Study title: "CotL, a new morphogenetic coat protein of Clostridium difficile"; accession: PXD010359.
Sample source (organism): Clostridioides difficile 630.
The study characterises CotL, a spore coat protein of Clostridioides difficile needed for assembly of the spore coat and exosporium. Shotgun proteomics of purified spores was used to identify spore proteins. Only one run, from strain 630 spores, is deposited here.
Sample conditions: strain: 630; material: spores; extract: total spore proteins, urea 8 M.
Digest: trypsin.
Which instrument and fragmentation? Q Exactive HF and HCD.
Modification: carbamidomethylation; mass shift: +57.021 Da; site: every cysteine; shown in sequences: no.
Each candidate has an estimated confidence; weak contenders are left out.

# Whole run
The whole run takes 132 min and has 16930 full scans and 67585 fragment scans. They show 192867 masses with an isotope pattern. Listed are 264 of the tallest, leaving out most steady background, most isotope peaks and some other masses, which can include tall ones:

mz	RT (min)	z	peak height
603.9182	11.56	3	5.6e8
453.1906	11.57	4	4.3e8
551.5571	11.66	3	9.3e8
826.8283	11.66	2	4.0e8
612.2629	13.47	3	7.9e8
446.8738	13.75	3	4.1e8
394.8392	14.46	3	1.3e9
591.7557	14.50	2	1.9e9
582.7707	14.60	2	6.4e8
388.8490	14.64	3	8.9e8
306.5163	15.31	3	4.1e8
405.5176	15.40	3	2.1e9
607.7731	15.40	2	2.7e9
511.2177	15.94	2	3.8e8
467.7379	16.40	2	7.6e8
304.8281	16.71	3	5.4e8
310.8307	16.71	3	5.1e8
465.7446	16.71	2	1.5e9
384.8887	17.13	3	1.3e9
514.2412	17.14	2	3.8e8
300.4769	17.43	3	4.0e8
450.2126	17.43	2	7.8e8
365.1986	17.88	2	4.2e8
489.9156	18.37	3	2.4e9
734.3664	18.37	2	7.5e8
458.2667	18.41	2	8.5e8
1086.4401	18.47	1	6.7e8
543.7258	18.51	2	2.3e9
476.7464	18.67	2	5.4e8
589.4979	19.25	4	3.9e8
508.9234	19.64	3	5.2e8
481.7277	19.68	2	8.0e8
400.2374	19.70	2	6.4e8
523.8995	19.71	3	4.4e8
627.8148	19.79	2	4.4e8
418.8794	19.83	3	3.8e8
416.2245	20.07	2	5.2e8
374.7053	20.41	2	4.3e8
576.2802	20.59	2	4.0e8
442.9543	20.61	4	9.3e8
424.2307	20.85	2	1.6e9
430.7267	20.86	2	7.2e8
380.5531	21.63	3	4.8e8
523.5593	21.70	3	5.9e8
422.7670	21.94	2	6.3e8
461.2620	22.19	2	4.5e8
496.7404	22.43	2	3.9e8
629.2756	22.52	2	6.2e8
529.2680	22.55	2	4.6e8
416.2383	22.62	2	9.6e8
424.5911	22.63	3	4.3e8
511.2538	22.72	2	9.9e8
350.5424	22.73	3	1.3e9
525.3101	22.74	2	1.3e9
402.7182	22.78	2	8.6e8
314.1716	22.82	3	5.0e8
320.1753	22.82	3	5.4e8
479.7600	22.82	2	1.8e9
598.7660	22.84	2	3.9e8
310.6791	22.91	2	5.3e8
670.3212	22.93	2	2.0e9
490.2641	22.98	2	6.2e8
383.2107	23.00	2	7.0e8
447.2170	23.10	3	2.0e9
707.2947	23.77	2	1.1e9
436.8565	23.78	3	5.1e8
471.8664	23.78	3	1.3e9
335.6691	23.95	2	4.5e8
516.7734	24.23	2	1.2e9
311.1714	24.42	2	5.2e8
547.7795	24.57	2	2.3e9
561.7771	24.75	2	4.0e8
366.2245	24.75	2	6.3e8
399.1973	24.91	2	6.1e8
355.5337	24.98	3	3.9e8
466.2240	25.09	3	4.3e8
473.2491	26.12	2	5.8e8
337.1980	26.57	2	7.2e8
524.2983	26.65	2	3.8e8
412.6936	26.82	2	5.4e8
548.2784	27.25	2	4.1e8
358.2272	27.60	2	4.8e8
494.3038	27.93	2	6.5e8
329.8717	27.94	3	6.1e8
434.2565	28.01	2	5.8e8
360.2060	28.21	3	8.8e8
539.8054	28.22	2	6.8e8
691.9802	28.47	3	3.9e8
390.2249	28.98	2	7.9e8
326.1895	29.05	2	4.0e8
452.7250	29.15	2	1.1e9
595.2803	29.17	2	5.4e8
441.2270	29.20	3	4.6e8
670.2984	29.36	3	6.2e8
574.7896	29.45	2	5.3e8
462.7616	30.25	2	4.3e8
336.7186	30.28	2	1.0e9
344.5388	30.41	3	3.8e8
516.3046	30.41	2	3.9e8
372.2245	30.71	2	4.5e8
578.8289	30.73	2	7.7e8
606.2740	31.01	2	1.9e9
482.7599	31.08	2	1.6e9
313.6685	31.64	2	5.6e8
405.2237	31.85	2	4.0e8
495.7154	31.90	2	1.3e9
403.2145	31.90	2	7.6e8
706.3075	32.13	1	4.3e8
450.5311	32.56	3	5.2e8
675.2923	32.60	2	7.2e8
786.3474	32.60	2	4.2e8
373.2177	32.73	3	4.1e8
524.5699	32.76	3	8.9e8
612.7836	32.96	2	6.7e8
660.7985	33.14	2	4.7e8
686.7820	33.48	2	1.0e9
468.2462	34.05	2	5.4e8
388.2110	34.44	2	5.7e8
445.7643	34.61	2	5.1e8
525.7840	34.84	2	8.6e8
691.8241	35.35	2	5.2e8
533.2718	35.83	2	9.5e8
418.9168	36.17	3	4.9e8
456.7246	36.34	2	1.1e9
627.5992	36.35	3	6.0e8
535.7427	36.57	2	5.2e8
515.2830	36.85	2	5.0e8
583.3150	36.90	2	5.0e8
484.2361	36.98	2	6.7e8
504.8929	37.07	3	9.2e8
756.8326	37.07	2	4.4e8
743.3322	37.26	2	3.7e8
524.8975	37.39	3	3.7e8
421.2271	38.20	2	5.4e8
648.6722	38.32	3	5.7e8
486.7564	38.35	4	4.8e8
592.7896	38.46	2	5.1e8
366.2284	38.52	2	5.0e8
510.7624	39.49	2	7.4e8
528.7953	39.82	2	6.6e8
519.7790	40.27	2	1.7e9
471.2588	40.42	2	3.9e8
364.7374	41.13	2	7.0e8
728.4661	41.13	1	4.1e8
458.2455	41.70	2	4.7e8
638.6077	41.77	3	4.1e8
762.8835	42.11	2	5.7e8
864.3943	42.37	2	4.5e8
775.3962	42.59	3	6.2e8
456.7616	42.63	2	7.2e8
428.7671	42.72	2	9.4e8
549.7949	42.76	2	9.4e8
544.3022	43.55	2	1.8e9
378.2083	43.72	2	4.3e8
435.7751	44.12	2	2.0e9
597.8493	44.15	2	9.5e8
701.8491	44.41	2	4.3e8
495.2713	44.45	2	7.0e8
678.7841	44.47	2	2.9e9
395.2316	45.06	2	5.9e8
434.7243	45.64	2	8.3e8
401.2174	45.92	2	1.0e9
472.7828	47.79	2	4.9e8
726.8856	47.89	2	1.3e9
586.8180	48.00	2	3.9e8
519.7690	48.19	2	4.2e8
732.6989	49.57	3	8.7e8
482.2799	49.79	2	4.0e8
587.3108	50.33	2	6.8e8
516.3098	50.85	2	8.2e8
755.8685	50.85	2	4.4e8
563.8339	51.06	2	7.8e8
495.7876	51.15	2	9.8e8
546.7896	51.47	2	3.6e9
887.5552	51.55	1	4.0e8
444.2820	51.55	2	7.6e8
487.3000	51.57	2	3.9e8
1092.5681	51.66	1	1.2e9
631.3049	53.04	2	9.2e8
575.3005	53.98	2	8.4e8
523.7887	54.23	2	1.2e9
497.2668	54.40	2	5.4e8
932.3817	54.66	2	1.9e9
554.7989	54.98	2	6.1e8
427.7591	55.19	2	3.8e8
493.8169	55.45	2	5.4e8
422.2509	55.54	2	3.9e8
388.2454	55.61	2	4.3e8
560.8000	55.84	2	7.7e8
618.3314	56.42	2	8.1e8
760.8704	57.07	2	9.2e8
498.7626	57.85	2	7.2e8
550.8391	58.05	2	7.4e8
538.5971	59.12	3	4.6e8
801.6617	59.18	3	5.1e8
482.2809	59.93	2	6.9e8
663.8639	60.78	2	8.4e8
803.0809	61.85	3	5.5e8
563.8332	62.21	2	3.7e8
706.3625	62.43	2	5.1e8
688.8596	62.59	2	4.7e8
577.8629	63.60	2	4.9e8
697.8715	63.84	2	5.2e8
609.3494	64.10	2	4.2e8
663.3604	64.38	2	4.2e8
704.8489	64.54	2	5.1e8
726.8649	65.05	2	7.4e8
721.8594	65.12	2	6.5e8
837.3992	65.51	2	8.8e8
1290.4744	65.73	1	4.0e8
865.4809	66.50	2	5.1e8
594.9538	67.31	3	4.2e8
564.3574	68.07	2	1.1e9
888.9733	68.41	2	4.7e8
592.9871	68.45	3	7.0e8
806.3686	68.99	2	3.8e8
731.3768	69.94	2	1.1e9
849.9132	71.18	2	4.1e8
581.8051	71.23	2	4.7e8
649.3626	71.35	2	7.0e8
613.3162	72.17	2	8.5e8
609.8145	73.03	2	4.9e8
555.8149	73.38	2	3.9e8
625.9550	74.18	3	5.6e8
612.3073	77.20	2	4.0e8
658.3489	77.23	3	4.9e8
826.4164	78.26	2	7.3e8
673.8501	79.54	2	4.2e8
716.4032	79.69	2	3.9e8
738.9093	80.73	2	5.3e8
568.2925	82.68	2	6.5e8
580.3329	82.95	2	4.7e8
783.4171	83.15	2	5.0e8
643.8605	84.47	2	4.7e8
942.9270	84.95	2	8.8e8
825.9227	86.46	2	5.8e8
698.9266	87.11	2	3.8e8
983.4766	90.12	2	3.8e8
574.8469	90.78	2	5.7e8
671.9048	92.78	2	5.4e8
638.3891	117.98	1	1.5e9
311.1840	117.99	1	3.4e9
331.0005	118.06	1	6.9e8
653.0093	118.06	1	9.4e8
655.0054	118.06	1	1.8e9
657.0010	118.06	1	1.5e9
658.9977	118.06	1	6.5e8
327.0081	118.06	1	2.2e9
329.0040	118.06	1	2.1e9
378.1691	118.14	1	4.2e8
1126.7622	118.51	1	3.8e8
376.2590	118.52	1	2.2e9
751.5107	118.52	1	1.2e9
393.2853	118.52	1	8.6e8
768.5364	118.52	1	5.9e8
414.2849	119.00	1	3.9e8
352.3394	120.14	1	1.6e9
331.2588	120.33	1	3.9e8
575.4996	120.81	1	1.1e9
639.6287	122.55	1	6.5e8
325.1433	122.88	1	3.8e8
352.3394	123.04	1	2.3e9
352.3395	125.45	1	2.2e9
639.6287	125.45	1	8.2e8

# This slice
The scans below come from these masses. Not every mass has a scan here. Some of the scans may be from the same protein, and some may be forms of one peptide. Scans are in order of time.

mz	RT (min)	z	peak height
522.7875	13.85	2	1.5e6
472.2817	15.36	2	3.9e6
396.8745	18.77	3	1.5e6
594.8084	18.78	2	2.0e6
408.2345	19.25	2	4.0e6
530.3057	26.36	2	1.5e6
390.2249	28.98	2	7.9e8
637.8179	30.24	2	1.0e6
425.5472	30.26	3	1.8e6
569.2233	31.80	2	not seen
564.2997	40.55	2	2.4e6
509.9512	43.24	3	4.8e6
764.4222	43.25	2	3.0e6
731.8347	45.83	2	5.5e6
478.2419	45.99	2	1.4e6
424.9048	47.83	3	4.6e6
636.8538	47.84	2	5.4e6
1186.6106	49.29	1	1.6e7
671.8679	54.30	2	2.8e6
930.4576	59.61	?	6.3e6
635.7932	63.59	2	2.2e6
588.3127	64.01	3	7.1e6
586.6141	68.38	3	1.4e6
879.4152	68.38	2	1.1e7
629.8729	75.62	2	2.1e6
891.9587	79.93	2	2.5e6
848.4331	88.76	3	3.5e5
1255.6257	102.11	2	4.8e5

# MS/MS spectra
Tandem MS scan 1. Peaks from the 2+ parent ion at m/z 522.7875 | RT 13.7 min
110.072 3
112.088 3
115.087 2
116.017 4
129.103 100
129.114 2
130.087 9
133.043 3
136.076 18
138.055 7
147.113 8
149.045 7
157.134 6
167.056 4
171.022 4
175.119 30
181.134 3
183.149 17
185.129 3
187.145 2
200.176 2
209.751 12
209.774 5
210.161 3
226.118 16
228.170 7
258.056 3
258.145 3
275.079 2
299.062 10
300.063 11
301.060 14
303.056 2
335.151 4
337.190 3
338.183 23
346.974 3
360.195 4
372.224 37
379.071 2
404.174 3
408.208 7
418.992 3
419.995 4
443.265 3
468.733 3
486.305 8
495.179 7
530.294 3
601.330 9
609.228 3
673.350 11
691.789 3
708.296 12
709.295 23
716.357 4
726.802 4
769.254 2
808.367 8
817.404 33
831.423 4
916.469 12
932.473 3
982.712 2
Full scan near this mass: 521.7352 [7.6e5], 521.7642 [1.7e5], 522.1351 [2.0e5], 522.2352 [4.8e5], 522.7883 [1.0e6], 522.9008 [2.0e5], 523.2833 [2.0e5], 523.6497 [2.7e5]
Likeliest peptide: KVTDASAPQK [99%]
Protein: Small ribosomal subunit protein uS12 (rpsL, Q18CF2)
Identified fragments:
110.072 3 none
112.088 3 none
115.087 2 none
116.017 4 none
129.103 100 y1-H2O+
129.114 2 none
130.087 9 y1-NH3+
133.043 3 none
136.076 18 none
138.055 7 none
147.113 8 y1+
149.045 7 none
157.134 6 none
167.056 4 none
171.022 4 none
175.119 30 none
181.134 3 none
183.149 17 none
185.129 3 none
187.145 2 none
200.176 2 a2+
209.751 12 none
209.774 5 none
210.161 3 b2-H2O+
226.118 16 none
228.170 7 b2+
258.056 3 none
258.145 3 b5++
275.079 2 none
299.062 10 none
300.063 11 none
301.060 14 none
303.056 2 none
335.151 4 none
337.190 3 none
338.183 23 none
346.974 3 none
360.195 4 none
372.224 37 y3+
379.071 2 none
404.174 3 none
408.208 7 none
418.992 3 none
419.995 4 none
443.265 3 y4+
468.733 3 none
486.305 8 none
495.179 7 none
530.294 3 y5+
601.330 9 y6+
609.228 3 none
673.350 11 b7+
691.789 3 none
708.296 12 none
709.295 23 none
716.357 4 y7+
726.802 4 none
769.254 2 none
808.367 8 none
817.404 33 y8+
831.423 4 none
916.469 12 y9+
932.473 3 none
982.712 2 none

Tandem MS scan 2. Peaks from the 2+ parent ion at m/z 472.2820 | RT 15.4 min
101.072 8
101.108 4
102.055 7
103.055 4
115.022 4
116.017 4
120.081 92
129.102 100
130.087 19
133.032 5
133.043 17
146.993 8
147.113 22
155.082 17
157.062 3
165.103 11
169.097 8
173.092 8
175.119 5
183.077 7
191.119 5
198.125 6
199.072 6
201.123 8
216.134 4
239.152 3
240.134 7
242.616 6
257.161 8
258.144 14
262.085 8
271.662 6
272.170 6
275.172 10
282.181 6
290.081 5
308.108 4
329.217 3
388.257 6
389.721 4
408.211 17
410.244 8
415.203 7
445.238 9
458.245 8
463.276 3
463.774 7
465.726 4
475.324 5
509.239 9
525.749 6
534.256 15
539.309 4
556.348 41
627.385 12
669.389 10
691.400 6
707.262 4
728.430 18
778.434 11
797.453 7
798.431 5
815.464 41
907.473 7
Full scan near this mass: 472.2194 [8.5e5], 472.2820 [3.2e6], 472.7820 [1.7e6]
Likeliest peptide: KSTAPALQK [99%]
Protein: Small ribosomal subunit protein uS12 (rpsL, Q18CF2)
Identified fragments:
101.072 8 imm(Q)
101.108 4 a1+
102.055 7 none
103.055 4 none
115.022 4 none
116.017 4 none
120.081 92 none
129.102 100 y1-H2O+
130.087 19 y1-NH3+
133.032 5 none
133.043 17 none
146.993 8 none
147.113 22 y1+
155.082 17 none
157.062 3 none
165.103 11 none
169.097 8 none
173.092 8 none
175.119 5 none
183.077 7 none
191.119 5 none
198.125 6 b2-H2O+
199.072 6 none
201.123 8 none
216.134 4 b2+
239.152 3 none
240.134 7 int APA
242.616 6 none
257.161 8 y2-H2O+
258.144 14 y2-NH3+
262.085 8 none
271.662 6 none
272.170 6 none
275.172 10 y2+
282.181 6 int PAL
290.081 5 none
308.108 4 none
329.217 3 none
388.257 6 y3+
389.721 4 none
408.211 17 none
410.244 8 int PALQ
415.203 7 none
445.238 9 none
458.245 8 none
463.276 3 precursor-H2O++
463.774 7 precursor-NH3++
465.726 4 none
475.324 5 none
509.239 9 none
525.749 6 none
534.256 15 none
539.309 4 none
556.348 41 y5+
627.385 12 y6+
669.389 10 b7+
691.400 6 none
707.262 4 none
728.430 18 y7+
778.434 11 none
797.453 7 b8+
798.431 5 y8-NH3+
815.464 41 y8+
907.473 7 none

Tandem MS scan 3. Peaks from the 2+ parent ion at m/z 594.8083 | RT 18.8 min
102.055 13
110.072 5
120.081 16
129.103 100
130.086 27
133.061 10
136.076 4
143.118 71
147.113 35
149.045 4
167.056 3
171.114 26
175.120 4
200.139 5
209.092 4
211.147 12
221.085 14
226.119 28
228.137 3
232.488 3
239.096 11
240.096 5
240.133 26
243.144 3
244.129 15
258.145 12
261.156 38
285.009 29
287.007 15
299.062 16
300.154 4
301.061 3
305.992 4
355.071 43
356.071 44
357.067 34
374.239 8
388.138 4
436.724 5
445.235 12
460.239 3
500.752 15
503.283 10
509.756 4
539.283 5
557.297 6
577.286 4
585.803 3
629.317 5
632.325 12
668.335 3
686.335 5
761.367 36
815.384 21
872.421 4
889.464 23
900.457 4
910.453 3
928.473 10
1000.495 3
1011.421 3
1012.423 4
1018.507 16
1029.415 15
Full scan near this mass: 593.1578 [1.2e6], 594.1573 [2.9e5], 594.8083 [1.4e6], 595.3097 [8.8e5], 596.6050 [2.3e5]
Likeliest peptide: GLEKEEEINK [99%]
Protein: Glutamate 2,3-aminomutase (eam, Q185C5)
Identified fragments:
102.055 13 imm(E)
110.072 5 none
120.081 16 none
129.103 100 y1-H2O+
130.086 27 y1-NH3+
133.061 10 none
136.076 4 none
143.118 71 a2+
147.113 35 y1+
149.045 4 none
167.056 3 none
171.114 26 b2+
175.120 4 none
200.139 5 none
209.092 4 none
211.147 12 none
221.085 14 none
226.119 28 none
228.137 3 none
232.488 3 none
239.096 11 none
240.096 5 none
240.133 26 int EK-H2O
243.144 3 y2-H2O+
244.129 15 y2-NH3+
258.145 12 int EK
261.156 38 y2+
285.009 29 none
287.007 15 none
299.062 16 none
300.154 4 b3+
301.061 3 none
305.992 4 none
355.071 43 none
356.071 44 none
357.067 34 none
374.239 8 y3+
388.138 4 int EEE
436.724 5 y7-NH3++
445.235 12 y7++
460.239 3 none
500.752 15 y8-H2O++
503.283 10 y4+
509.756 4 y8++
539.283 5 b5-H2O+
557.297 6 b5+
577.286 4 none
585.803 3 precursor-H2O++
629.317 5 none
632.325 12 y5+
668.335 3 none
686.335 5 b6+
761.367 36 y6+
815.384 21 b7+
872.421 4 none
889.464 23 y7+
900.457 4 none
910.453 3 b8-H2O+
928.473 10 b8+
1000.495 3 y8-H2O+
1011.421 3 none
1012.423 4 none
1018.507 16 y8+
1029.415 15 none

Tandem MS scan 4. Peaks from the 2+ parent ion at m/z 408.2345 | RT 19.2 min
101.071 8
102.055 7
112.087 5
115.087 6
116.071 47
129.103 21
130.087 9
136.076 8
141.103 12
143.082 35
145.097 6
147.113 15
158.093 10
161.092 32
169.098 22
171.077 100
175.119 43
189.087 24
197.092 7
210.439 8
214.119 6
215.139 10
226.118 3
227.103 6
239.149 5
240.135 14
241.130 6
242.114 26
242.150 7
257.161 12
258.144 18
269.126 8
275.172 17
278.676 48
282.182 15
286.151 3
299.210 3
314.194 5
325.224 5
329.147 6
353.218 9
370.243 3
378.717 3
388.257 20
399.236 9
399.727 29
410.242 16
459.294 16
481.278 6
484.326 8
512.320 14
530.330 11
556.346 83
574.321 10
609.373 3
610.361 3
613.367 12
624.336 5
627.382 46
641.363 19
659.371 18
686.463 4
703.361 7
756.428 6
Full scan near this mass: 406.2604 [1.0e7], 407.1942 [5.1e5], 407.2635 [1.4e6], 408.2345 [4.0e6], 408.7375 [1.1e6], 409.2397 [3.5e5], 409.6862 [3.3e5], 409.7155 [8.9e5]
Relative to scan 2, the neutral mass is about 128.09 Da lighter. Shared peaks include scan 2's y1+, y2+, y3+, y5+ and y6+.
Likeliest peptide: STAPALQK [99%]
Protein: Small ribosomal subunit protein uS12 (rpsL, Q18CF2)
Identified fragments:
101.071 8 imm(Q)
102.055 7 none
112.087 5 none
115.087 6 none
116.071 47 none
129.103 21 y1-H2O+
130.087 9 y1-NH3+
136.076 8 none
141.103 12 int AP-CO
143.082 35 none
145.097 6 none
147.113 15 y1+
158.093 10 none
161.092 32 a2+
169.098 22 int AP
171.077 100 b2-H2O+
175.119 43 none
189.087 24 b2+
197.092 7 none
210.439 8 none
214.119 6 none
215.139 10 none
226.118 3 none
227.103 6 none
239.149 5 none
240.135 14 int APA
241.130 6 none
242.114 26 b3-H2O+
242.150 7 int LQ
257.161 12 y2-H2O+
258.144 18 y2-NH3+
269.126 8 none
275.172 17 y2+
278.676 48 y5++
282.182 15 int PAL
286.151 3 none
299.210 3 none
314.194 5 y6++
325.224 5 none
329.147 6 none
353.218 9 int APAL
370.243 3 y3-H2O+
378.717 3 none
388.257 20 y3+
399.236 9 none
399.727 29 none
410.242 16 int PALQ
459.294 16 y4+
481.278 6 none
484.326 8 none
512.320 14 none
530.330 11 none
556.346 83 y5+
574.321 10 none
609.373 3 none
610.361 3 y6-NH3+
613.367 12 none
624.336 5 none
627.382 46 y6+
641.363 19 none
659.371 18 none
686.463 4 none
703.361 7 none
756.428 6 none

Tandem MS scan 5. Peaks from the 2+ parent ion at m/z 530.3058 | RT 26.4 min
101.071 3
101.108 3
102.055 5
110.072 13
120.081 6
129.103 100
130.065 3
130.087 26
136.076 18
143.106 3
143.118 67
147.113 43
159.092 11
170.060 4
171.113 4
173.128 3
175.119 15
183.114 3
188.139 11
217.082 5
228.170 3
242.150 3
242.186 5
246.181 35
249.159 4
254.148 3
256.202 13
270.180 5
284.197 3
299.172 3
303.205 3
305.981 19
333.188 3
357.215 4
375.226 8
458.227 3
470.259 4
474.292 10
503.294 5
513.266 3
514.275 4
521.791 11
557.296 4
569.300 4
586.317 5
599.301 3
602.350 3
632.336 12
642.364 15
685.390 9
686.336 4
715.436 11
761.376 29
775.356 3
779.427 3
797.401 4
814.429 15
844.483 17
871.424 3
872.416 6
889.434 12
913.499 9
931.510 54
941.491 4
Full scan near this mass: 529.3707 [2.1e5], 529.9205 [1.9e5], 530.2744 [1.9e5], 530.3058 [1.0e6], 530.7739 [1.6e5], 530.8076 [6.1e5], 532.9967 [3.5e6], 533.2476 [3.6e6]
Likeliest peptide: KSELQVEVK [99%]
Protein: Cupin domain protein (CD630_22590, Q185D2)
Identified fragments:
101.071 3 imm(Q)
101.108 3 a1+
102.055 5 imm(E)
110.072 13 none
120.081 6 none
129.103 100 y1-H2O+
130.065 3 none
130.087 26 y1-NH3+
136.076 18 none
143.106 3 none
143.118 67 none
147.113 43 y1+
159.092 11 none
170.060 4 none
171.113 4 none
173.128 3 none
175.119 15 none
183.114 3 none
188.139 11 a2+
217.082 5 none
228.170 3 y2-H2O+
242.150 3 none
242.186 5 none
246.181 35 y2+
249.159 4 none
254.148 3 none
256.202 13 none
270.180 5 none
284.197 3 none
299.172 3 none
303.205 3 none
305.981 19 none
333.188 3 none
357.215 4 y3-H2O+
375.226 8 y3+
458.227 3 int SELQ
470.259 4 int ELQV
474.292 10 y4+
503.294 5 none
513.266 3 none
514.275 4 none
521.791 11 precursor-NH3++
557.296 4 none
569.300 4 b5-NH3+
586.317 5 b5+
599.301 3 none
602.350 3 y5+
632.336 12 none
642.364 15 none
685.390 9 b6+
686.336 4 none
715.436 11 y6+
761.376 29 none
775.356 3 none
779.427 3 none
797.401 4 b7-NH3+
814.429 15 b7+
844.483 17 y7+
871.424 3 none
872.416 6 none
889.434 12 none
913.499 9 b8+
931.510 54 y8+
941.491 4 none

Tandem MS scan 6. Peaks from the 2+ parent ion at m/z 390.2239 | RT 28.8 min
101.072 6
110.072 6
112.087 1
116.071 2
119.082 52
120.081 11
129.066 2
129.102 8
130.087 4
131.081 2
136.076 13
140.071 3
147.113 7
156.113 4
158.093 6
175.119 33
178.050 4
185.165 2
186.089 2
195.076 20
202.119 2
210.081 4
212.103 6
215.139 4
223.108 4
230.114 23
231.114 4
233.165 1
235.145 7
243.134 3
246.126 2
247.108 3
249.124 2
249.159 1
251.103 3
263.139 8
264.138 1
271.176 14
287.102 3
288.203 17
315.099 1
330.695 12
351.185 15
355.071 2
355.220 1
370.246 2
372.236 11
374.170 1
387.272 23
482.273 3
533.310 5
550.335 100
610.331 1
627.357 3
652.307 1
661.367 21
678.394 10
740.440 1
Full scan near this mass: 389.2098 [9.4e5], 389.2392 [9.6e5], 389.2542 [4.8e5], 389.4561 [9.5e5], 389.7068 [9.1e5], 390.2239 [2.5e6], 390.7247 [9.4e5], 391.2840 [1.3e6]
Likeliest peptide: AGTVYIR [55%]; or AGTYVIR [15%]
The order of two neighbouring residues is in doubt.
Protein: Predicted outer membrane protein (KRM00_001554, A0A9X8RME4), if the peptide is right
Identified fragments (best match):
101.072 6 a2+
110.072 6 none
112.087 1 imm(R-NH3)
116.071 2 none
119.082 52 none
120.081 11 none
129.066 2 b2+
129.102 8 none
130.087 4 none
131.081 2 none
136.076 13 imm(Y)
140.071 3 none
147.113 7 none
156.113 4 none
158.093 6 y1-NH3+
175.119 33 y1+
178.050 4 none
185.165 2 none
186.089 2 none
195.076 20 none
202.119 2 a3+
210.081 4 none
212.103 6 b3-H2O+
215.139 4 none
223.108 4 none
230.114 23 b3+
231.114 4 none
233.165 1 none
235.145 7 int VY-CO
243.134 3 none
246.126 2 none
247.108 3 none
249.124 2 none
249.159 1 none
251.103 3 none
263.139 8 int VY
264.138 1 none
271.176 14 y2-NH3+
287.102 3 none
288.203 17 y2+
315.099 1 none
330.695 12 none
351.185 15 none
355.071 2 none
355.220 1 none
370.246 2 none
372.236 11 none
374.170 1 none
387.272 23 none
482.273 3 none
533.310 5 y4-NH3+
550.335 100 y4+
610.331 1 none
627.357 3 none
652.307 1 none
661.367 21 none
678.394 10 none
740.440 1 none

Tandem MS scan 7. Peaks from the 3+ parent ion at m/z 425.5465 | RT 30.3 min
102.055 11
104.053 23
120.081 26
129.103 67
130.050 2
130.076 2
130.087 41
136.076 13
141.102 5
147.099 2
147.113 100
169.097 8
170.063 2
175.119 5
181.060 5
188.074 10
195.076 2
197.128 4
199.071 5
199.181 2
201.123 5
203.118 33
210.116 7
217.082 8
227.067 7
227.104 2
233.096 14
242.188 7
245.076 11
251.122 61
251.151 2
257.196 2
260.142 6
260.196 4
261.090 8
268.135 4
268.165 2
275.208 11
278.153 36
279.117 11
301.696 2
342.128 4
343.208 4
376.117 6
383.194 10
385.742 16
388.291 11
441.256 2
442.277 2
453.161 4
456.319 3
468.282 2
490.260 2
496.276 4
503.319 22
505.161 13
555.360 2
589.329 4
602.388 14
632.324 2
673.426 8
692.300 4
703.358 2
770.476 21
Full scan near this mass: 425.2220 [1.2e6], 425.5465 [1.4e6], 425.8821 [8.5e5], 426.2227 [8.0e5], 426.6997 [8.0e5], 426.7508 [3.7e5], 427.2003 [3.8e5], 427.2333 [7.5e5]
Likeliest peptide: MEDEPAVDIKK [99%]
Protein: Glutamate 2,3-aminomutase (eam, Q185C5)
Identified fragments:
102.055 11 imm(E)
104.053 23 imm(M)
120.081 26 none
129.103 67 y1-H2O+
130.050 2 none
130.076 2 none
130.087 41 y1-NH3+
136.076 13 none
141.102 5 int PA-CO
147.099 2 none
147.113 100 y1+
169.097 8 int PA
170.063 2 none
175.119 5 none
181.060 5 none
188.074 10 none
195.076 2 none
197.128 4 none
199.071 5 none
199.181 2 none
201.123 5 none
203.118 33 none
210.116 7 none
217.082 8 int ED-CO
227.067 7 int ED-H2O
227.104 2 int EP
233.096 14 a2+
242.188 7 int IK
245.076 11 int ED
251.122 61 none
251.151 2 none
257.196 2 y2-H2O+
260.142 6 none
260.196 4 none
261.090 8 b2+
268.135 4 none
268.165 2 int PAV
275.208 11 y2+
278.153 36 none
279.117 11 none
301.696 2 y5++
342.128 4 int DEP
343.208 4 none
376.117 6 b3+
383.194 10 int PAVD
385.742 16 y7++
388.291 11 y3+
441.256 2 y8-H2O++
442.277 2 none
453.161 4 none
456.319 3 none
468.282 2 none
490.260 2 none
496.276 4 int PAVDI
503.319 22 y4+
505.161 13 b4+
555.360 2 none
589.329 4 none
602.388 14 y5+
632.324 2 none
673.426 8 y6+
692.300 4 none
703.358 2 none
770.476 21 y7+

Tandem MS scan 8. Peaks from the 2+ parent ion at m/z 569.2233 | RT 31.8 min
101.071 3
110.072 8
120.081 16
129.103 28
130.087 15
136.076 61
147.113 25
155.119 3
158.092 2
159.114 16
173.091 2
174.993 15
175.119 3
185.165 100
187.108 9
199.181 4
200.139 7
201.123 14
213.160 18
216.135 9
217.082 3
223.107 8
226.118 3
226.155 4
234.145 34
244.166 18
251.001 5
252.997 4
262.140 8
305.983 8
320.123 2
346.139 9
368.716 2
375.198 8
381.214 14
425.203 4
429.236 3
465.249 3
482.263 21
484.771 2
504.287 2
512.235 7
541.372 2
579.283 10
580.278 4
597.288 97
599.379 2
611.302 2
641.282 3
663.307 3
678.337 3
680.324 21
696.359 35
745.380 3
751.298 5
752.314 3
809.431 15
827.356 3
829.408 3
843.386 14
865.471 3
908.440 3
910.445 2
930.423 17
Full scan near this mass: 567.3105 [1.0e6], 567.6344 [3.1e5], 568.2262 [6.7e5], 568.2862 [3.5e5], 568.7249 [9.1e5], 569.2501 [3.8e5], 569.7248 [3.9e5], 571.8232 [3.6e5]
Likeliest peptide: no confident match

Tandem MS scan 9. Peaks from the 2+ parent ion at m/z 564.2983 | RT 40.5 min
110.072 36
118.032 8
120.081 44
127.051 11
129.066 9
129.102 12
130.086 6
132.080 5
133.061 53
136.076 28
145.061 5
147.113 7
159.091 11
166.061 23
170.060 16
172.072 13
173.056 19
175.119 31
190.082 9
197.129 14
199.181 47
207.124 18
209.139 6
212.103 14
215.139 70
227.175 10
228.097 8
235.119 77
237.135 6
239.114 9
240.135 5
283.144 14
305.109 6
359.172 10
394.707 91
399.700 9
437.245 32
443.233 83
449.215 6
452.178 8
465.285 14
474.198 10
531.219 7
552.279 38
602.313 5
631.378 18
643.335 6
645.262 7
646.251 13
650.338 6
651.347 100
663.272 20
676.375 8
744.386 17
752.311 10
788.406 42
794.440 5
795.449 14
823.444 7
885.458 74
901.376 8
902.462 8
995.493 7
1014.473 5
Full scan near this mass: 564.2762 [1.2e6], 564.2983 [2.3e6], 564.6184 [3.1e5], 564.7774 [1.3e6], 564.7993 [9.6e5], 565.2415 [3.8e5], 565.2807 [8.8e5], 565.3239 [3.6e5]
Likeliest peptide: EIPHVDYVR [99%]
Protein: Glutamate 2,3-aminomutase (eam, Q185C5)
Identified fragments:
110.072 36 imm(H)
118.032 8 none
120.081 44 none
127.051 11 none
129.066 9 none
129.102 12 none
130.086 6 none
132.080 5 none
133.061 53 none
136.076 28 imm(Y)
145.061 5 none
147.113 7 none
159.091 11 none
166.061 23 none
170.060 16 none
172.072 13 none
173.056 19 none
175.119 31 y1+
190.082 9 none
197.129 14 none
199.181 47 none
207.124 18 int PH-CO
209.139 6 int HV-CO
212.103 14 none
215.139 70 a2+
227.175 10 none
228.097 8 none
235.119 77 int PH
237.135 6 int HV
239.114 9 none
240.135 5 none
283.144 14 none
305.109 6 none
359.172 10 none
394.707 91 y6++
399.700 9 none
437.245 32 none
443.233 83 y7++
449.215 6 int PHVD
452.178 8 none
465.285 14 none
474.198 10 none
531.219 7 none
552.279 38 y4+
602.313 5 none
631.378 18 none
643.335 6 none
645.262 7 none
646.251 13 none
650.338 6 none
651.347 100 y5+
663.272 20 none
676.375 8 none
744.386 17 none
752.311 10 none
788.406 42 y6+
794.440 5 none
795.449 14 none
823.444 7 none
885.458 74 y7+
901.376 8 none
902.462 8 none
995.493 7 none
1014.473 5 none

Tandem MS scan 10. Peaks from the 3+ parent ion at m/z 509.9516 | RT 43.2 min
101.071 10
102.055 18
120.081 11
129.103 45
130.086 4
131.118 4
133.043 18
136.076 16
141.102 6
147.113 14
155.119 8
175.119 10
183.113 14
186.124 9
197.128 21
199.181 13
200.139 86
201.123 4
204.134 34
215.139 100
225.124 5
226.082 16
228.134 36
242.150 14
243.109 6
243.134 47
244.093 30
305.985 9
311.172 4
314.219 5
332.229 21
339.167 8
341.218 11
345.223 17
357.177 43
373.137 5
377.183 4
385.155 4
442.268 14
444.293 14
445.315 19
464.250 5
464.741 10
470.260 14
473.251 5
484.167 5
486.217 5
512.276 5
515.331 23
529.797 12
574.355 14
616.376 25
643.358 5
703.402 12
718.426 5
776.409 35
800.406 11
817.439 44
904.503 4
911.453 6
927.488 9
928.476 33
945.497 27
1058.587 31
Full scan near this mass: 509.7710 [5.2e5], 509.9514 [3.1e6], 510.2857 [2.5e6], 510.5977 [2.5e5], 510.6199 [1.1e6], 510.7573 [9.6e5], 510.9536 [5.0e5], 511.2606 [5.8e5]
Likeliest peptide: LENIIQNEELKGK [99%]
Protein: Cupin domain protein (CD630_22590, Q185D2)
Identified fragments:
101.071 10 imm(Q)
102.055 18 imm(E)
120.081 11 none
129.103 45 y1-H2O+
130.086 4 y1-NH3+
131.118 4 none
133.043 18 none
136.076 16 none
141.102 6 none
147.113 14 y1+
155.119 8 none
175.119 10 none
183.113 14 none
186.124 9 y2-H2O+
197.128 21 none
199.181 13 none
200.139 86 int NI-CO
201.123 4 none
204.134 34 y2+
215.139 100 a2+
225.124 5 b2-H2O+
226.082 16 int EN-H2O
228.134 36 int NI
242.150 14 int IQ
243.109 6 int QN
243.134 47 b2+
244.093 30 int EN
305.985 9 none
311.172 4 none
314.219 5 y3-H2O+
332.229 21 y3+
339.167 8 b3-H2O+
341.218 11 int NII
345.223 17 none
357.177 43 b3+
373.137 5 int NEE
377.183 4 none
385.155 4 none
442.268 14 a4+
444.293 14 none
445.315 19 y4+
464.250 5 y8-H2O++
464.741 10 y8-NH3++
470.260 14 b4+
473.251 5 y8++
484.167 5 none
486.217 5 int NEEL
512.276 5 none
515.331 23 none
529.797 12 y9++
574.355 14 y5+
616.376 25 none
643.358 5 y11++
703.402 12 y6+
718.426 5 none
776.409 35 none
800.406 11 none
817.439 44 y7+
904.503 4 none
911.453 6 none
927.488 9 y8-H2O+
928.476 33 y8-NH3+
945.497 27 y8+
1058.587 31 y9+

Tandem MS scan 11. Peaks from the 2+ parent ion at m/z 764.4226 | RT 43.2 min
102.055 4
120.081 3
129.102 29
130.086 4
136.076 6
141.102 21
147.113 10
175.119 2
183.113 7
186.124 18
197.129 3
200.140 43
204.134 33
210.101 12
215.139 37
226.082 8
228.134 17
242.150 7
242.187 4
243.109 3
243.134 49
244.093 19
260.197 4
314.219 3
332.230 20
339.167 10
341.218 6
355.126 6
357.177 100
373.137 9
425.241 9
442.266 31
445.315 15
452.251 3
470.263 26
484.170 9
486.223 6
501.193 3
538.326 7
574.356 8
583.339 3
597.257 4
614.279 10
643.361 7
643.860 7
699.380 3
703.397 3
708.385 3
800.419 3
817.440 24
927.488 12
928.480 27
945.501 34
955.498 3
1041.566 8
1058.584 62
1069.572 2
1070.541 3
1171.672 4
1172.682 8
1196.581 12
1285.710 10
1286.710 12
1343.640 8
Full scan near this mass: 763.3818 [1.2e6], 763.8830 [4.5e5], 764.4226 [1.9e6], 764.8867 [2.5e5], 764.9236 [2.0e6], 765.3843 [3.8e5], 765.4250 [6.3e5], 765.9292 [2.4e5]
The same neutral mass as scan 10, at another charge and at about the same time. The peaks in common include that scan's y3+, y4+, y5+, y6+, y7+, y8+, y9+ and y11++.
Likeliest peptide: LENIIQNEELKGK [99%]
Protein: Cupin domain protein (CD630_22590, Q185D2)
Identified fragments:
102.055 4 imm(E)
120.081 3 none
129.102 29 y1-H2O+
130.086 4 y1-NH3+
136.076 6 none
141.102 21 none
147.113 10 y1+
175.119 2 none
183.113 7 none
186.124 18 y2-H2O+
197.129 3 none
200.140 43 int NI-CO
204.134 33 y2+
210.101 12 none
215.139 37 a2+
226.082 8 int EN-H2O
228.134 17 int NI
242.150 7 int IQ
242.187 4 int LK
243.109 3 int QN
243.134 49 b2+
244.093 19 int EN
260.197 4 none
314.219 3 y3-H2O+
332.230 20 y3+
339.167 10 b3-H2O+
341.218 6 int NII
355.126 6 int NEE-H2O
357.177 100 b3+
373.137 9 int NEE
425.241 9 none
442.266 31 a4+
445.315 15 y4+
452.251 3 b4-H2O+
470.263 26 b4+
484.170 9 none
486.223 6 int NEEL
501.193 3 int QNEE
538.326 7 none
574.356 8 y5+
583.339 3 none
597.257 4 none
614.279 10 none
643.361 7 y11++
643.860 7 y11++ iso1
699.380 3 none
703.397 3 y6+
708.385 3 none
800.419 3 y7-NH3+
817.440 24 y7+
927.488 12 y8-H2O+
928.480 27 y8-NH3+
945.501 34 y8+
955.498 3 none
1041.566 8 y9-NH3+
1058.584 62 y9+
1069.572 2 none
1070.541 3 none
1171.672 4 y10+
1172.682 8 none
1196.581 12 none
1285.710 10 y11+
1286.710 12 y11+ iso1
1343.640 8 none

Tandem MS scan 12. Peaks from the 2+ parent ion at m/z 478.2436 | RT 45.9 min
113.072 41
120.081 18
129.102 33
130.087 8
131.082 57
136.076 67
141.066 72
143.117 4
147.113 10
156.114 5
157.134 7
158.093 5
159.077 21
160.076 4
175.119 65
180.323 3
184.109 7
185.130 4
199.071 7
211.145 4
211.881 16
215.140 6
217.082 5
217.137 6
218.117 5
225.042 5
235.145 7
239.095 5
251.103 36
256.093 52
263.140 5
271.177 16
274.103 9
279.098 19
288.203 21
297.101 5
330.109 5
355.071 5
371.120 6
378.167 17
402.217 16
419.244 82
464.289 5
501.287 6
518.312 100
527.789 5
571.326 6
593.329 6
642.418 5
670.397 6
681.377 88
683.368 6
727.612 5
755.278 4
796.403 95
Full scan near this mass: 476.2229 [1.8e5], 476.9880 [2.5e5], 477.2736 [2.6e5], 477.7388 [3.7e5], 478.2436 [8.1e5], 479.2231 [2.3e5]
Likeliest peptide: GTDYVMLR selected as M+1 [90%]
Protein: Glutamate 2,3-aminomutase (eam, Q185C5)
Identified fragments:
113.072 41 none
120.081 18 none
129.102 33 none
130.087 8 none
131.082 57 a2+
136.076 67 imm(Y)
141.066 72 b2-H2O+
143.117 4 none
147.113 10 none
156.114 5 none
157.134 7 none
158.093 5 y1-NH3+
159.077 21 b2+
160.076 4 none
175.119 65 y1+
180.323 3 none
184.109 7 none
185.130 4 none
199.071 7 int TD-H2O
211.145 4 none
211.881 16 none
215.140 6 none
217.082 5 int TD
217.137 6 none
218.117 5 none
225.042 5 none
235.145 7 int YV-CO
239.095 5 none
251.103 36 int DY-CO
256.093 52 b3-H2O+
263.140 5 int YV
271.177 16 y2-NH3+
274.103 9 b3+
279.098 19 int DY
288.203 21 y2+
297.101 5 none
330.109 5 none
355.071 5 none
371.120 6 none
378.167 17 int DYV
402.217 16 y3-NH3+
419.244 82 y3+
464.289 5 none
501.287 6 y4-NH3+
518.312 100 y4+
527.789 5 none
571.326 6 none
593.329 6 none
642.418 5 none
670.397 6 none
681.377 88 y5+
683.368 6 none
727.612 5 none
755.278 4 none
796.403 95 y6+

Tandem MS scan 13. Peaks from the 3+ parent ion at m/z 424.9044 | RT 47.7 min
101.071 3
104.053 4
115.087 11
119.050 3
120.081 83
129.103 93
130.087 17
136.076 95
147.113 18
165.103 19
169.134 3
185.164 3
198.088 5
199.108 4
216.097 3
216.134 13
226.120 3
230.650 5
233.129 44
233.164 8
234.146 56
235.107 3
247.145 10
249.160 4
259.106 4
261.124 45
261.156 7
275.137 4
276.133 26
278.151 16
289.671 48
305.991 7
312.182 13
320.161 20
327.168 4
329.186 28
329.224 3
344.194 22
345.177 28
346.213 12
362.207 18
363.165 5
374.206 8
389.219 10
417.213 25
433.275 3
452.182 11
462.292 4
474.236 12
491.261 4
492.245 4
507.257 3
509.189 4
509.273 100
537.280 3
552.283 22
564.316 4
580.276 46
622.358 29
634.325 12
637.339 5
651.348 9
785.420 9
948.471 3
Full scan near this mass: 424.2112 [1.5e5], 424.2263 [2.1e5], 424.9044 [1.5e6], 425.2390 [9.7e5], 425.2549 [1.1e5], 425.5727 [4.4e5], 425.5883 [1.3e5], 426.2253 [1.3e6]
Likeliest peptide: VKPYYIFQSK [99%]
Protein: Glutamate 2,3-aminomutase (eam, Q185C5)
Identified fragments:
101.071 3 imm(Q)
104.053 4 none
115.087 11 none
119.050 3 none
120.081 83 imm(F)
129.103 93 y1-H2O+
130.087 17 y1-NH3+
136.076 95 imm(Y)
147.113 18 y1+
165.103 19 none
169.134 3 none
185.164 3 none
198.088 5 int QS-H2O
199.108 4 none
216.097 3 int QS
216.134 13 y2-H2O+
226.120 3 none
230.650 5 none
233.129 44 int PY-CO
233.164 8 none
234.146 56 y2+
235.107 3 none
247.145 10 none
249.160 4 none
259.106 4 none
261.124 45 int PY
261.156 7 none
275.137 4 none
276.133 26 int FQ
278.151 16 none
289.671 48 none
305.991 7 none
312.182 13 none
320.161 20 none
327.168 4 none
329.186 28 none
329.224 3 none
344.194 22 y3-H2O+
345.177 28 y3-NH3+
346.213 12 none
362.207 18 y3+
363.165 5 int FQS
374.206 8 b6-NH3++
389.219 10 int KPY
417.213 25 none
433.275 3 none
452.182 11 none
462.292 4 none
474.236 12 none
491.261 4 y4-H2O+
492.245 4 y4-NH3+
507.257 3 none
509.189 4 none
509.273 100 y4+
537.280 3 none
552.283 22 int KPYY
564.316 4 none
580.276 46 none
622.358 29 y5+
634.325 12 b5-NH3+
637.339 5 none
651.348 9 b5+
785.420 9 y6+
948.471 3 y7+

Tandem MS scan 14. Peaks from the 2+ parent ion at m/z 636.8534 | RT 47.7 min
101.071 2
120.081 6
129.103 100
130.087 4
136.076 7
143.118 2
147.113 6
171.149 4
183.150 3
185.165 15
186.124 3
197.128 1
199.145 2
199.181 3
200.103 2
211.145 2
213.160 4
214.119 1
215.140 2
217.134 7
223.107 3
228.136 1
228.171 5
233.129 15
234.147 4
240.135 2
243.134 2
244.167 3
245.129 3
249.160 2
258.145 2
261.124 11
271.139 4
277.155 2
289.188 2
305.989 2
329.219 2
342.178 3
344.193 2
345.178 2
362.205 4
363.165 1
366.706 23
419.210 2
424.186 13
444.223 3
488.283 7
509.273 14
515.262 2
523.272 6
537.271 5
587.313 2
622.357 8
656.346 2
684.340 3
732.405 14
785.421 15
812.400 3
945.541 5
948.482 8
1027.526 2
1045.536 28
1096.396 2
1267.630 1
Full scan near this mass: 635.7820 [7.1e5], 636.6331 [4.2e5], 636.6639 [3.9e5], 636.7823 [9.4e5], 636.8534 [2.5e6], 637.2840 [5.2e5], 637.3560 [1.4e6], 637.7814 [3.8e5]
The same neutral mass as scan 13, at another charge and at about the same time. The peaks in common include that scan's y1+, y2+, y3+, y4+, y5+, y6+ and y7+.
Likeliest peptide: VKPYYIFQSK [99%]
Protein: Glutamate 2,3-aminomutase (eam, Q185C5)
Identified fragments:
101.071 2 imm(Q)
120.081 6 imm(F)
129.103 100 y1-H2O+
130.087 4 y1-NH3+
136.076 7 imm(Y)
143.118 2 none
147.113 6 y1+
171.149 4 none
183.150 3 none
185.165 15 none
186.124 3 none
197.128 1 none
199.145 2 none
199.181 3 none
200.103 2 none
211.145 2 b2-NH3+
213.160 4 none
214.119 1 none
215.140 2 none
217.134 7 none
223.107 3 none
228.136 1 none
228.171 5 b2+
233.129 15 none
234.147 4 y2+
240.135 2 none
243.134 2 none
244.167 3 none
245.129 3 none
249.160 2 none
258.145 2 none
261.124 11 none
271.139 4 none
277.155 2 none
289.188 2 none
305.989 2 none
329.219 2 none
342.178 3 none
344.193 2 y3-H2O+
345.178 2 y3-NH3+
362.205 4 y3+
363.165 1 int FQS
366.706 23 none
419.210 2 none
424.186 13 int PYY
444.223 3 none
488.283 7 b4+
509.273 14 y4+
515.262 2 none
523.272 6 y8++
537.271 5 int PYYI
587.313 2 none
622.357 8 y5+
656.346 2 none
684.340 3 int PYYIF
732.405 14 none
785.421 15 y6+
812.400 3 int PYYIFQ
945.541 5 none
948.482 8 y7+
1027.526 2 y8-H2O+
1045.536 28 y8+
1096.396 2 none
1267.630 1 none

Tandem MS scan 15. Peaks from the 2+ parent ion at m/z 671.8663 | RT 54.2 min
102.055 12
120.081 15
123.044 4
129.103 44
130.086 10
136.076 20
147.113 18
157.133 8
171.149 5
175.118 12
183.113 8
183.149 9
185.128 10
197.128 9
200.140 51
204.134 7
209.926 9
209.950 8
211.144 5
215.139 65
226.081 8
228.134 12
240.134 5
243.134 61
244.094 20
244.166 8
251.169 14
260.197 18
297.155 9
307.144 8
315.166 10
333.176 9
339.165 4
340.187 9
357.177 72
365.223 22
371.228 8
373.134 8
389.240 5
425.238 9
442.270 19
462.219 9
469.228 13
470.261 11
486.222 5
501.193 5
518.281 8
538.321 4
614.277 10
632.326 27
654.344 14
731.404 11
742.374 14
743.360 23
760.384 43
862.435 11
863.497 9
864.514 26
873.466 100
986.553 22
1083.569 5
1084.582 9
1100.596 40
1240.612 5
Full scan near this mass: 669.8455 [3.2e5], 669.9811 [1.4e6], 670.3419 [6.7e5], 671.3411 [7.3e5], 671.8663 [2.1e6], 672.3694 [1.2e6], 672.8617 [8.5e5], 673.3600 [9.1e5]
Relative to scan 11, the neutral mass is about 185.11 Da lighter. The peaks in common include scan 11's b2+, b3+, b4+ and y1+. Moved by the same mass: that scan's y4+ to 260.20 (y2+ here), y5+ to 389.24 (y3+ here), y6+ to 518.28 (y4+ here), y7+ to 632.33 (y5+ here), y8+ to 760.38 (y6+ here).
Likeliest peptide: LENIIQNEELK [99%]
Protein: Cupin domain protein (CD630_22590, Q185D2)
Identified fragments:
102.055 12 imm(E)
120.081 15 none
123.044 4 none
129.103 44 y1-H2O+
130.086 10 y1-NH3+
136.076 20 none
147.113 18 y1+
157.133 8 none
171.149 5 none
175.118 12 none
183.113 8 none
183.149 9 none
185.128 10 none
197.128 9 none
200.140 51 int NI-CO
204.134 7 none
209.926 9 none
209.950 8 none
211.144 5 none
215.139 65 a2+
226.081 8 int EN-H2O
228.134 12 int NI
240.134 5 none
243.134 61 b2+
244.094 20 int EN
244.166 8 none
251.169 14 none
260.197 18 y2+
297.155 9 none
307.144 8 none
315.166 10 none
333.176 9 none
339.165 4 b3-H2O+
340.187 9 none
357.177 72 b3+
365.223 22 none
371.228 8 y3-H2O+
373.134 8 int NEE
389.240 5 y3+
425.238 9 none
442.270 19 a4+
462.219 9 none
469.228 13 none
470.261 11 b4+
486.222 5 int NEEL
501.193 5 int QNEE
518.281 8 y4+
538.321 4 none
614.277 10 none
632.326 27 y5+
654.344 14 none
731.404 11 none
742.374 14 y6-H2O+
743.360 23 y6-NH3+
760.384 43 y6+
862.435 11 none
863.497 9 none
864.514 26 none
873.466 100 y7+
986.553 22 y8+
1083.569 5 y9-NH3+
1084.582 9 none
1100.596 40 y9+
1240.612 5 none

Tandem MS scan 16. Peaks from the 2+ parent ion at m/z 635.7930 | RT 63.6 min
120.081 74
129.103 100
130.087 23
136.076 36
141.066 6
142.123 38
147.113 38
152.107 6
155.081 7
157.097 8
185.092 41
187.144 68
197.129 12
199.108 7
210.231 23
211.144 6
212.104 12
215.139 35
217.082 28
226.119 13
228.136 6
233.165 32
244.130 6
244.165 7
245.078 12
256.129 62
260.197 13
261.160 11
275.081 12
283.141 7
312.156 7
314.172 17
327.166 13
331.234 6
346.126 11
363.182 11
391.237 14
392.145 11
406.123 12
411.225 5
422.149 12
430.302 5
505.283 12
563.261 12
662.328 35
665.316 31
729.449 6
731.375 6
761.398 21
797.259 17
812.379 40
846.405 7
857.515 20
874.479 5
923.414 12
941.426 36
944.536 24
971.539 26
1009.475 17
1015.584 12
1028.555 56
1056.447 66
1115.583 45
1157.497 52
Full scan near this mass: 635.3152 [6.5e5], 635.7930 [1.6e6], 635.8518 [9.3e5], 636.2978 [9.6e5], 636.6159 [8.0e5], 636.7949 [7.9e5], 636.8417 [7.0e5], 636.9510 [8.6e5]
Likeliest peptide: ITDEFCNMLK [99%]
Protein: Glutamate 2,3-aminomutase (eam, Q185C5)
Identified fragments:
120.081 74 imm(F)
129.103 100 y1-H2O+
130.087 23 y1-NH3+
136.076 36 none
141.066 6 none
142.123 38 none
147.113 38 y1+
152.107 6 none
155.081 7 none
157.097 8 none
185.092 41 none
187.144 68 a2+
197.129 12 b2-H2O+
199.108 7 none
210.231 23 none
211.144 6 none
212.104 12 none
215.139 35 b2+
217.082 28 none
226.119 13 none
228.136 6 none
233.165 32 none
244.130 6 none
244.165 7 none
245.078 12 none
256.129 62 none
260.197 13 y2+
261.160 11 none
275.081 12 none
283.141 7 none
312.156 7 b3-H2O+
314.172 17 none
327.166 13 none
331.234 6 none
346.126 11 int TDE
363.182 11 none
391.237 14 y3+
392.145 11 int DEF
406.123 12 int CNM
411.225 5 none
422.149 12 int FCN
430.302 5 none
505.283 12 y4+
563.261 12 none
662.328 35 none
665.316 31 y5+
729.449 6 none
731.375 6 none
761.398 21 none
797.259 17 none
812.379 40 y6+
846.405 7 none
857.515 20 none
874.479 5 none
923.414 12 y7-H2O+
941.426 36 y7+
944.536 24 none
971.539 26 none
1009.475 17 none
1015.584 12 none
1028.555 56 none
1056.447 66 y8+
1115.583 45 none
1157.497 52 y9+

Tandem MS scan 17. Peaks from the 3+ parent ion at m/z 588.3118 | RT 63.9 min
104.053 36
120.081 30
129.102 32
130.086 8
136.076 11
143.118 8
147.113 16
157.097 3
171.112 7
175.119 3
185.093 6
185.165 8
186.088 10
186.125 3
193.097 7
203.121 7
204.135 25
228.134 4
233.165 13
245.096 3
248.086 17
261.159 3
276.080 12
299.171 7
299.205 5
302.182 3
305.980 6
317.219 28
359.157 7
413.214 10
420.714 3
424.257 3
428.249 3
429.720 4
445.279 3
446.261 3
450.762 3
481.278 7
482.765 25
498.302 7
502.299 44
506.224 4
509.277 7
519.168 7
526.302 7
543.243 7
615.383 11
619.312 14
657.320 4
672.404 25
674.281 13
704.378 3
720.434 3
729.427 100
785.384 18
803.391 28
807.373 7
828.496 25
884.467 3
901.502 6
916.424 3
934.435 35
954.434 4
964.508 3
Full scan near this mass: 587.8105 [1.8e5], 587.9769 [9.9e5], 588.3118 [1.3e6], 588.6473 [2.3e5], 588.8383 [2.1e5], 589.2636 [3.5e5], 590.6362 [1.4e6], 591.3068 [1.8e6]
Likeliest peptide: unassigned

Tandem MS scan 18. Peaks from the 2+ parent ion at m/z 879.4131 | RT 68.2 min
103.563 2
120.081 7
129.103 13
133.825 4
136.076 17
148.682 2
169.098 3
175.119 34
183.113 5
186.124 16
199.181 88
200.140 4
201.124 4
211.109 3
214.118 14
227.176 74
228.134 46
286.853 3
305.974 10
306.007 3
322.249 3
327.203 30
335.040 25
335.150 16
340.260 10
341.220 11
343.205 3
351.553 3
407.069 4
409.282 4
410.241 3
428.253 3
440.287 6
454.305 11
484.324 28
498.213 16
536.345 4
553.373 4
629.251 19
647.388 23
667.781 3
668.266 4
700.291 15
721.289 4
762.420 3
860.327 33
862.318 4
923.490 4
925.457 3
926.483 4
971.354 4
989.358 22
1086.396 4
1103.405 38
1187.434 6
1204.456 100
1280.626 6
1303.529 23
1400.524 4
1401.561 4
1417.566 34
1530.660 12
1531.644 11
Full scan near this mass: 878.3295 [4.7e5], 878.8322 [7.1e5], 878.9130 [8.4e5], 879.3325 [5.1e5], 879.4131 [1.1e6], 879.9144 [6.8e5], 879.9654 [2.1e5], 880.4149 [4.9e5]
Likeliest peptide: LIINVTNECAMYCR selected as M+1 [99%]
Protein: Glutamate 2,3-aminomutase (eam, Q185C5)
Identified fragments:
103.563 2 none
120.081 7 none
129.103 13 none
133.825 4 none
136.076 17 imm(Y)
148.682 2 none
169.098 3 none
175.119 34 y1+
183.113 5 int VT-H2O
186.124 16 int NV-CO
199.181 88 a2+
200.140 4 int IN-CO
201.124 4 int VT
211.109 3 none
214.118 14 int NV
227.176 74 b2+
228.134 46 int IN
286.853 3 none
305.974 10 none
306.007 3 none
322.249 3 b3-H2O+
327.203 30 int INV
335.040 25 none
335.150 16 y2+
340.260 10 b3+
341.220 11 int IIN
343.205 3 none
351.553 3 none
407.069 4 none
409.282 4 none
410.241 3 none
428.253 3 int INVT
440.287 6 int IINV
454.305 11 b4+
484.324 28 none
498.213 16 y3+
536.345 4 b5-NH3+
553.373 4 b5+
629.251 19 y4+
647.388 23 none
667.781 3 none
668.266 4 none
700.291 15 y5+
721.289 4 none
762.420 3 none
860.327 33 y6+
862.318 4 none
923.490 4 none
925.457 3 none
926.483 4 none
971.354 4 y7-H2O+
989.358 22 y7+
1086.396 4 none
1103.405 38 y8+
1187.434 6 y9-NH3+
1204.456 100 y9+
1280.626 6 none
1303.529 23 y10+
1400.524 4 y11-NH3+
1401.561 4 none
1417.566 34 y11+
1530.660 12 y12+
1531.644 11 none

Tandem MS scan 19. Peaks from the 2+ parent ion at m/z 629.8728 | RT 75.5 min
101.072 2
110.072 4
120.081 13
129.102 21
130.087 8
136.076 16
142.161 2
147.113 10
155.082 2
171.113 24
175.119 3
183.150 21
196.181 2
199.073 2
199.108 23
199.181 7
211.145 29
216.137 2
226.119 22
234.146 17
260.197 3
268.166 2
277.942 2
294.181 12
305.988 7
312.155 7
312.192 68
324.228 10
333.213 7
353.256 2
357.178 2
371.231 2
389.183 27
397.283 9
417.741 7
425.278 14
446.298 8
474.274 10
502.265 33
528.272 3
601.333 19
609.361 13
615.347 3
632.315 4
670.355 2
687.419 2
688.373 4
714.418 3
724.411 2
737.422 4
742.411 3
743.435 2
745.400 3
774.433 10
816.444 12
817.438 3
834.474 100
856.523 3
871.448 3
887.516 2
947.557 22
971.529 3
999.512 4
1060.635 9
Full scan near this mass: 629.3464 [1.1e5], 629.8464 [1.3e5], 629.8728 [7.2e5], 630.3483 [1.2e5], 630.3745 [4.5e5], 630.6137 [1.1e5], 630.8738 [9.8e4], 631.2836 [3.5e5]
Likeliest peptide: TPLLPQYLVSK [99%]
Protein: Glutamate 2,3-aminomutase (eam, Q185C5)
Identified fragments:
101.072 2 imm(Q)
110.072 4 none
120.081 13 none
129.102 21 y1-H2O+
130.087 8 y1-NH3+
136.076 16 imm(Y)
142.161 2 none
147.113 10 y1+
155.082 2 none
171.113 24 a2+
175.119 3 none
183.150 21 int PL-CO
196.181 2 none
199.073 2 none
199.108 23 b2+
199.181 7 none
211.145 29 int PL
216.137 2 y2-H2O+
226.119 22 int PQ
234.146 17 y2+
260.197 3 none
268.166 2 none
277.942 2 none
294.181 12 b3-H2O+
305.988 7 none
312.155 7 none
312.192 68 b3+
324.228 10 int PLL
333.213 7 y3+
353.256 2 none
357.178 2 none
371.231 2 none
389.183 27 int PQY
397.283 9 a4+
417.741 7 y7++
425.278 14 b4+
446.298 8 y4+
474.274 10 none
502.265 33 int LPQY
528.272 3 none
601.333 19 int PQYLV
609.361 13 y5+
615.347 3 none
632.315 4 none
670.355 2 none
687.419 2 none
688.373 4 none
714.418 3 none
724.411 2 none
737.422 4 y6+
742.411 3 none
743.435 2 none
745.400 3 none
774.433 10 none
816.444 12 none
817.438 3 y7-NH3+
834.474 100 y7+
856.523 3 none
871.448 3 none
887.516 2 none
947.557 22 y8+
971.529 3 none
999.512 4 none
1060.635 9 y9+

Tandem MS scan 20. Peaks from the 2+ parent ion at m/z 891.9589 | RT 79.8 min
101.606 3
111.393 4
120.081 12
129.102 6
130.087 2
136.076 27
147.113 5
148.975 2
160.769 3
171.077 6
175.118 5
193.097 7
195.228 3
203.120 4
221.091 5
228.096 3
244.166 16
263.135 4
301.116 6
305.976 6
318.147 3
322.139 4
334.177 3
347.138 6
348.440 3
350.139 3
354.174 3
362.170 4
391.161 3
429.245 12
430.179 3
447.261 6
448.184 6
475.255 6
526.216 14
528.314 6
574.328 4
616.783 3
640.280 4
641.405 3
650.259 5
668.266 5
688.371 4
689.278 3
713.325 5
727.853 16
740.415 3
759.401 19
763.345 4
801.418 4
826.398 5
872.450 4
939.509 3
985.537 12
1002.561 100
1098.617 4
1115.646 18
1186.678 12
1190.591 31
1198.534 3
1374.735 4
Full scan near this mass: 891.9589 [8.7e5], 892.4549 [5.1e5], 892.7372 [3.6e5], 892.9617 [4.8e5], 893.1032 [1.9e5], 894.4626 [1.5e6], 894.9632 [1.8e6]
Likeliest peptide: GYTSGMAIPTYIVNAPK [99%]
Protein: Glutamate 2,3-aminomutase (eam, Q185C5)
Identified fragments:
101.606 3 none
111.393 4 none
120.081 12 none
129.102 6 y1-H2O+
130.087 2 y1-NH3+
136.076 27 imm(Y)
147.113 5 y1+
148.975 2 none
160.769 3 none
171.077 6 none
175.118 5 none
193.097 7 a2+
195.228 3 none
203.120 4 none
221.091 5 b2+
228.096 3 none
244.166 16 y2+
263.135 4 none
301.116 6 none
305.976 6 none
318.147 3 none
322.139 4 b3+
334.177 3 none
347.138 6 int SGMA
348.440 3 none
350.139 3 none
354.174 3 none
362.170 4 int PTY
391.161 3 b4-H2O+
429.245 12 y4+
430.179 3 none
447.261 6 none
448.184 6 b5-H2O+
475.255 6 int IPTY
526.216 14 none
528.314 6 y5+
574.328 4 none
616.783 3 none
640.280 4 a7+
641.405 3 y6+
650.259 5 b7-H2O+
668.266 5 b7+
688.371 4 int PTYIVN
689.278 3 none
713.325 5 none
727.853 16 none
740.415 3 none
759.401 19 none
763.345 4 b8-H2O+
801.418 4 none
826.398 5 none
872.450 4 none
939.509 3 none
985.537 12 y9-NH3+
1002.561 100 y9+
1098.617 4 y10-NH3+
1115.646 18 y10+
1186.678 12 y11+
1190.591 31 none
1198.534 3 none
1374.735 4 y13+

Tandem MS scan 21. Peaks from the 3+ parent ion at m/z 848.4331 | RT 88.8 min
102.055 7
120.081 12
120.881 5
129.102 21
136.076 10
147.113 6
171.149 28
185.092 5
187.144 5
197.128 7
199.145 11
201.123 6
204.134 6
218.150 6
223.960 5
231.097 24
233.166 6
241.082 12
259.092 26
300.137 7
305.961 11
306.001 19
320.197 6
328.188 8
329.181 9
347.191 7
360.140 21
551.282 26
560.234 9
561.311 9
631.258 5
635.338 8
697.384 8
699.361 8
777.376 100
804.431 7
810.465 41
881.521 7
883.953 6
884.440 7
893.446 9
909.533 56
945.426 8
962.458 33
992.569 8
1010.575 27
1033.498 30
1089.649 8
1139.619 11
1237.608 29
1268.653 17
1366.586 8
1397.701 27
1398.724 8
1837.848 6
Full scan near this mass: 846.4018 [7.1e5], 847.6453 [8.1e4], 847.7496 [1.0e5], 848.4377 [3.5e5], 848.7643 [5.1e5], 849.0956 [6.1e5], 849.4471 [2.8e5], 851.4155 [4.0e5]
Likeliest peptide: no confident match

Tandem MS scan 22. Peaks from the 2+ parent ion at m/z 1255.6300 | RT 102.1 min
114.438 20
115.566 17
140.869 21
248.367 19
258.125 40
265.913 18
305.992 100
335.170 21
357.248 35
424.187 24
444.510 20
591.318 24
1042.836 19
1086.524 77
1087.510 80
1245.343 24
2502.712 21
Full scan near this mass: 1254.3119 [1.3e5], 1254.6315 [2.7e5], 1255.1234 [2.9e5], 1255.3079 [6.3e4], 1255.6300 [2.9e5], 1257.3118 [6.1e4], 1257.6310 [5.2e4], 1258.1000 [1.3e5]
Likeliest peptide: WAISPYYLSLIDPEDICDPIK selected as M+2 [60%]
Protein: Glutamate 2,3-aminomutase (eam, Q185C5), if the peptide is right
Identified fragments:
114.438 20 none
115.566 17 none
140.869 21 none
248.367 19 none
258.125 40 b2+
265.913 18 none
305.992 100 none
335.170 21 none
357.248 35 y3+
424.187 24 int PYY
444.510 20 none
591.318 24 none
1042.836 19 none
1086.524 77 y9+
1087.510 80 none
1245.343 24 none
2502.712 21 none

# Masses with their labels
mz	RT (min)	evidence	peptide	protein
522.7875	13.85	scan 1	KVTDASAPQK	rpsL
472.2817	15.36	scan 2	KSTAPALQK	rpsL
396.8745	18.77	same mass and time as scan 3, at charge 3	GLEKEEEINK	eam
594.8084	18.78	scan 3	GLEKEEEINK	eam
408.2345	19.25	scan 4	STAPALQK	rpsL
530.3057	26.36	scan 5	KSELQVEVK	Cupin domain protein (Q185D2)
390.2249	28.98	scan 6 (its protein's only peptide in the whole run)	AGTVYIR (uncertain)	Predicted outer membrane protein (A0A9X8RME4), if the peptide is right (rests on one peptide)
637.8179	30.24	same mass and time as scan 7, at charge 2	MEDEPAVDIKK	eam
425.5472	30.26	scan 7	MEDEPAVDIKK	eam
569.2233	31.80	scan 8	unknown	-
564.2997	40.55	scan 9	EIPHVDYVR	eam
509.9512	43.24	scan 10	LENIIQNEELKGK	Cupin domain protein (Q185D2)
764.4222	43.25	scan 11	LENIIQNEELKGK	Cupin domain protein (Q185D2)
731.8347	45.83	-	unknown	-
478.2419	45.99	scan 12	GTDYVMLR selected as M+1	eam
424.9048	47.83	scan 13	VKPYYIFQSK	eam
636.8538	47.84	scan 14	VKPYYIFQSK	eam
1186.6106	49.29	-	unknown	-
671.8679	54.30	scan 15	LENIIQNEELK	Cupin domain protein (Q185D2)
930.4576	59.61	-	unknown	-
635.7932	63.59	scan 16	ITDEFCNMLK	eam
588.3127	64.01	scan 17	unknown	-
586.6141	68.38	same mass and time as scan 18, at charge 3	LIINVTNECAMYCR selected as M+1	eam
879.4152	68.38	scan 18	LIINVTNECAMYCR selected as M+1	eam
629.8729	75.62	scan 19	TPLLPQYLVSK	eam
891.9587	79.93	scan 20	GYTSGMAIPTYIVNAPK	eam
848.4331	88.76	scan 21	unknown	-
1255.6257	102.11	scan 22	WAISPYYLSLIDPEDICDPIK selected as M+2 (uncertain)	eam, if the peptide is right

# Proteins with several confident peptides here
- Scans 1, 2 and 4: 3 peptides of Small ribosomal subunit protein uS12 (rpsL, Q18CF2). These scans cover residues 18-26 and 34-43 of its 140 residues.
- Scans 3, 7, 9, 12, 13, 14, 16, 18, 19 and 20: 9 peptides of Glutamate 2,3-aminomutase (eam, Q185C5). These scans cover residues 32-41, 156-169, 229-237, 250-259, 323-332, 356-372, 377-395 and 404-414 of its 422 residues. Scan 22 may belong here too.
- Scans 5, 10, 11 and 15: 3 peptides of Cupin domain protein (CD630_22590, Q185D2). These scans cover residues 5-13 and 25-37 of its 115 residues.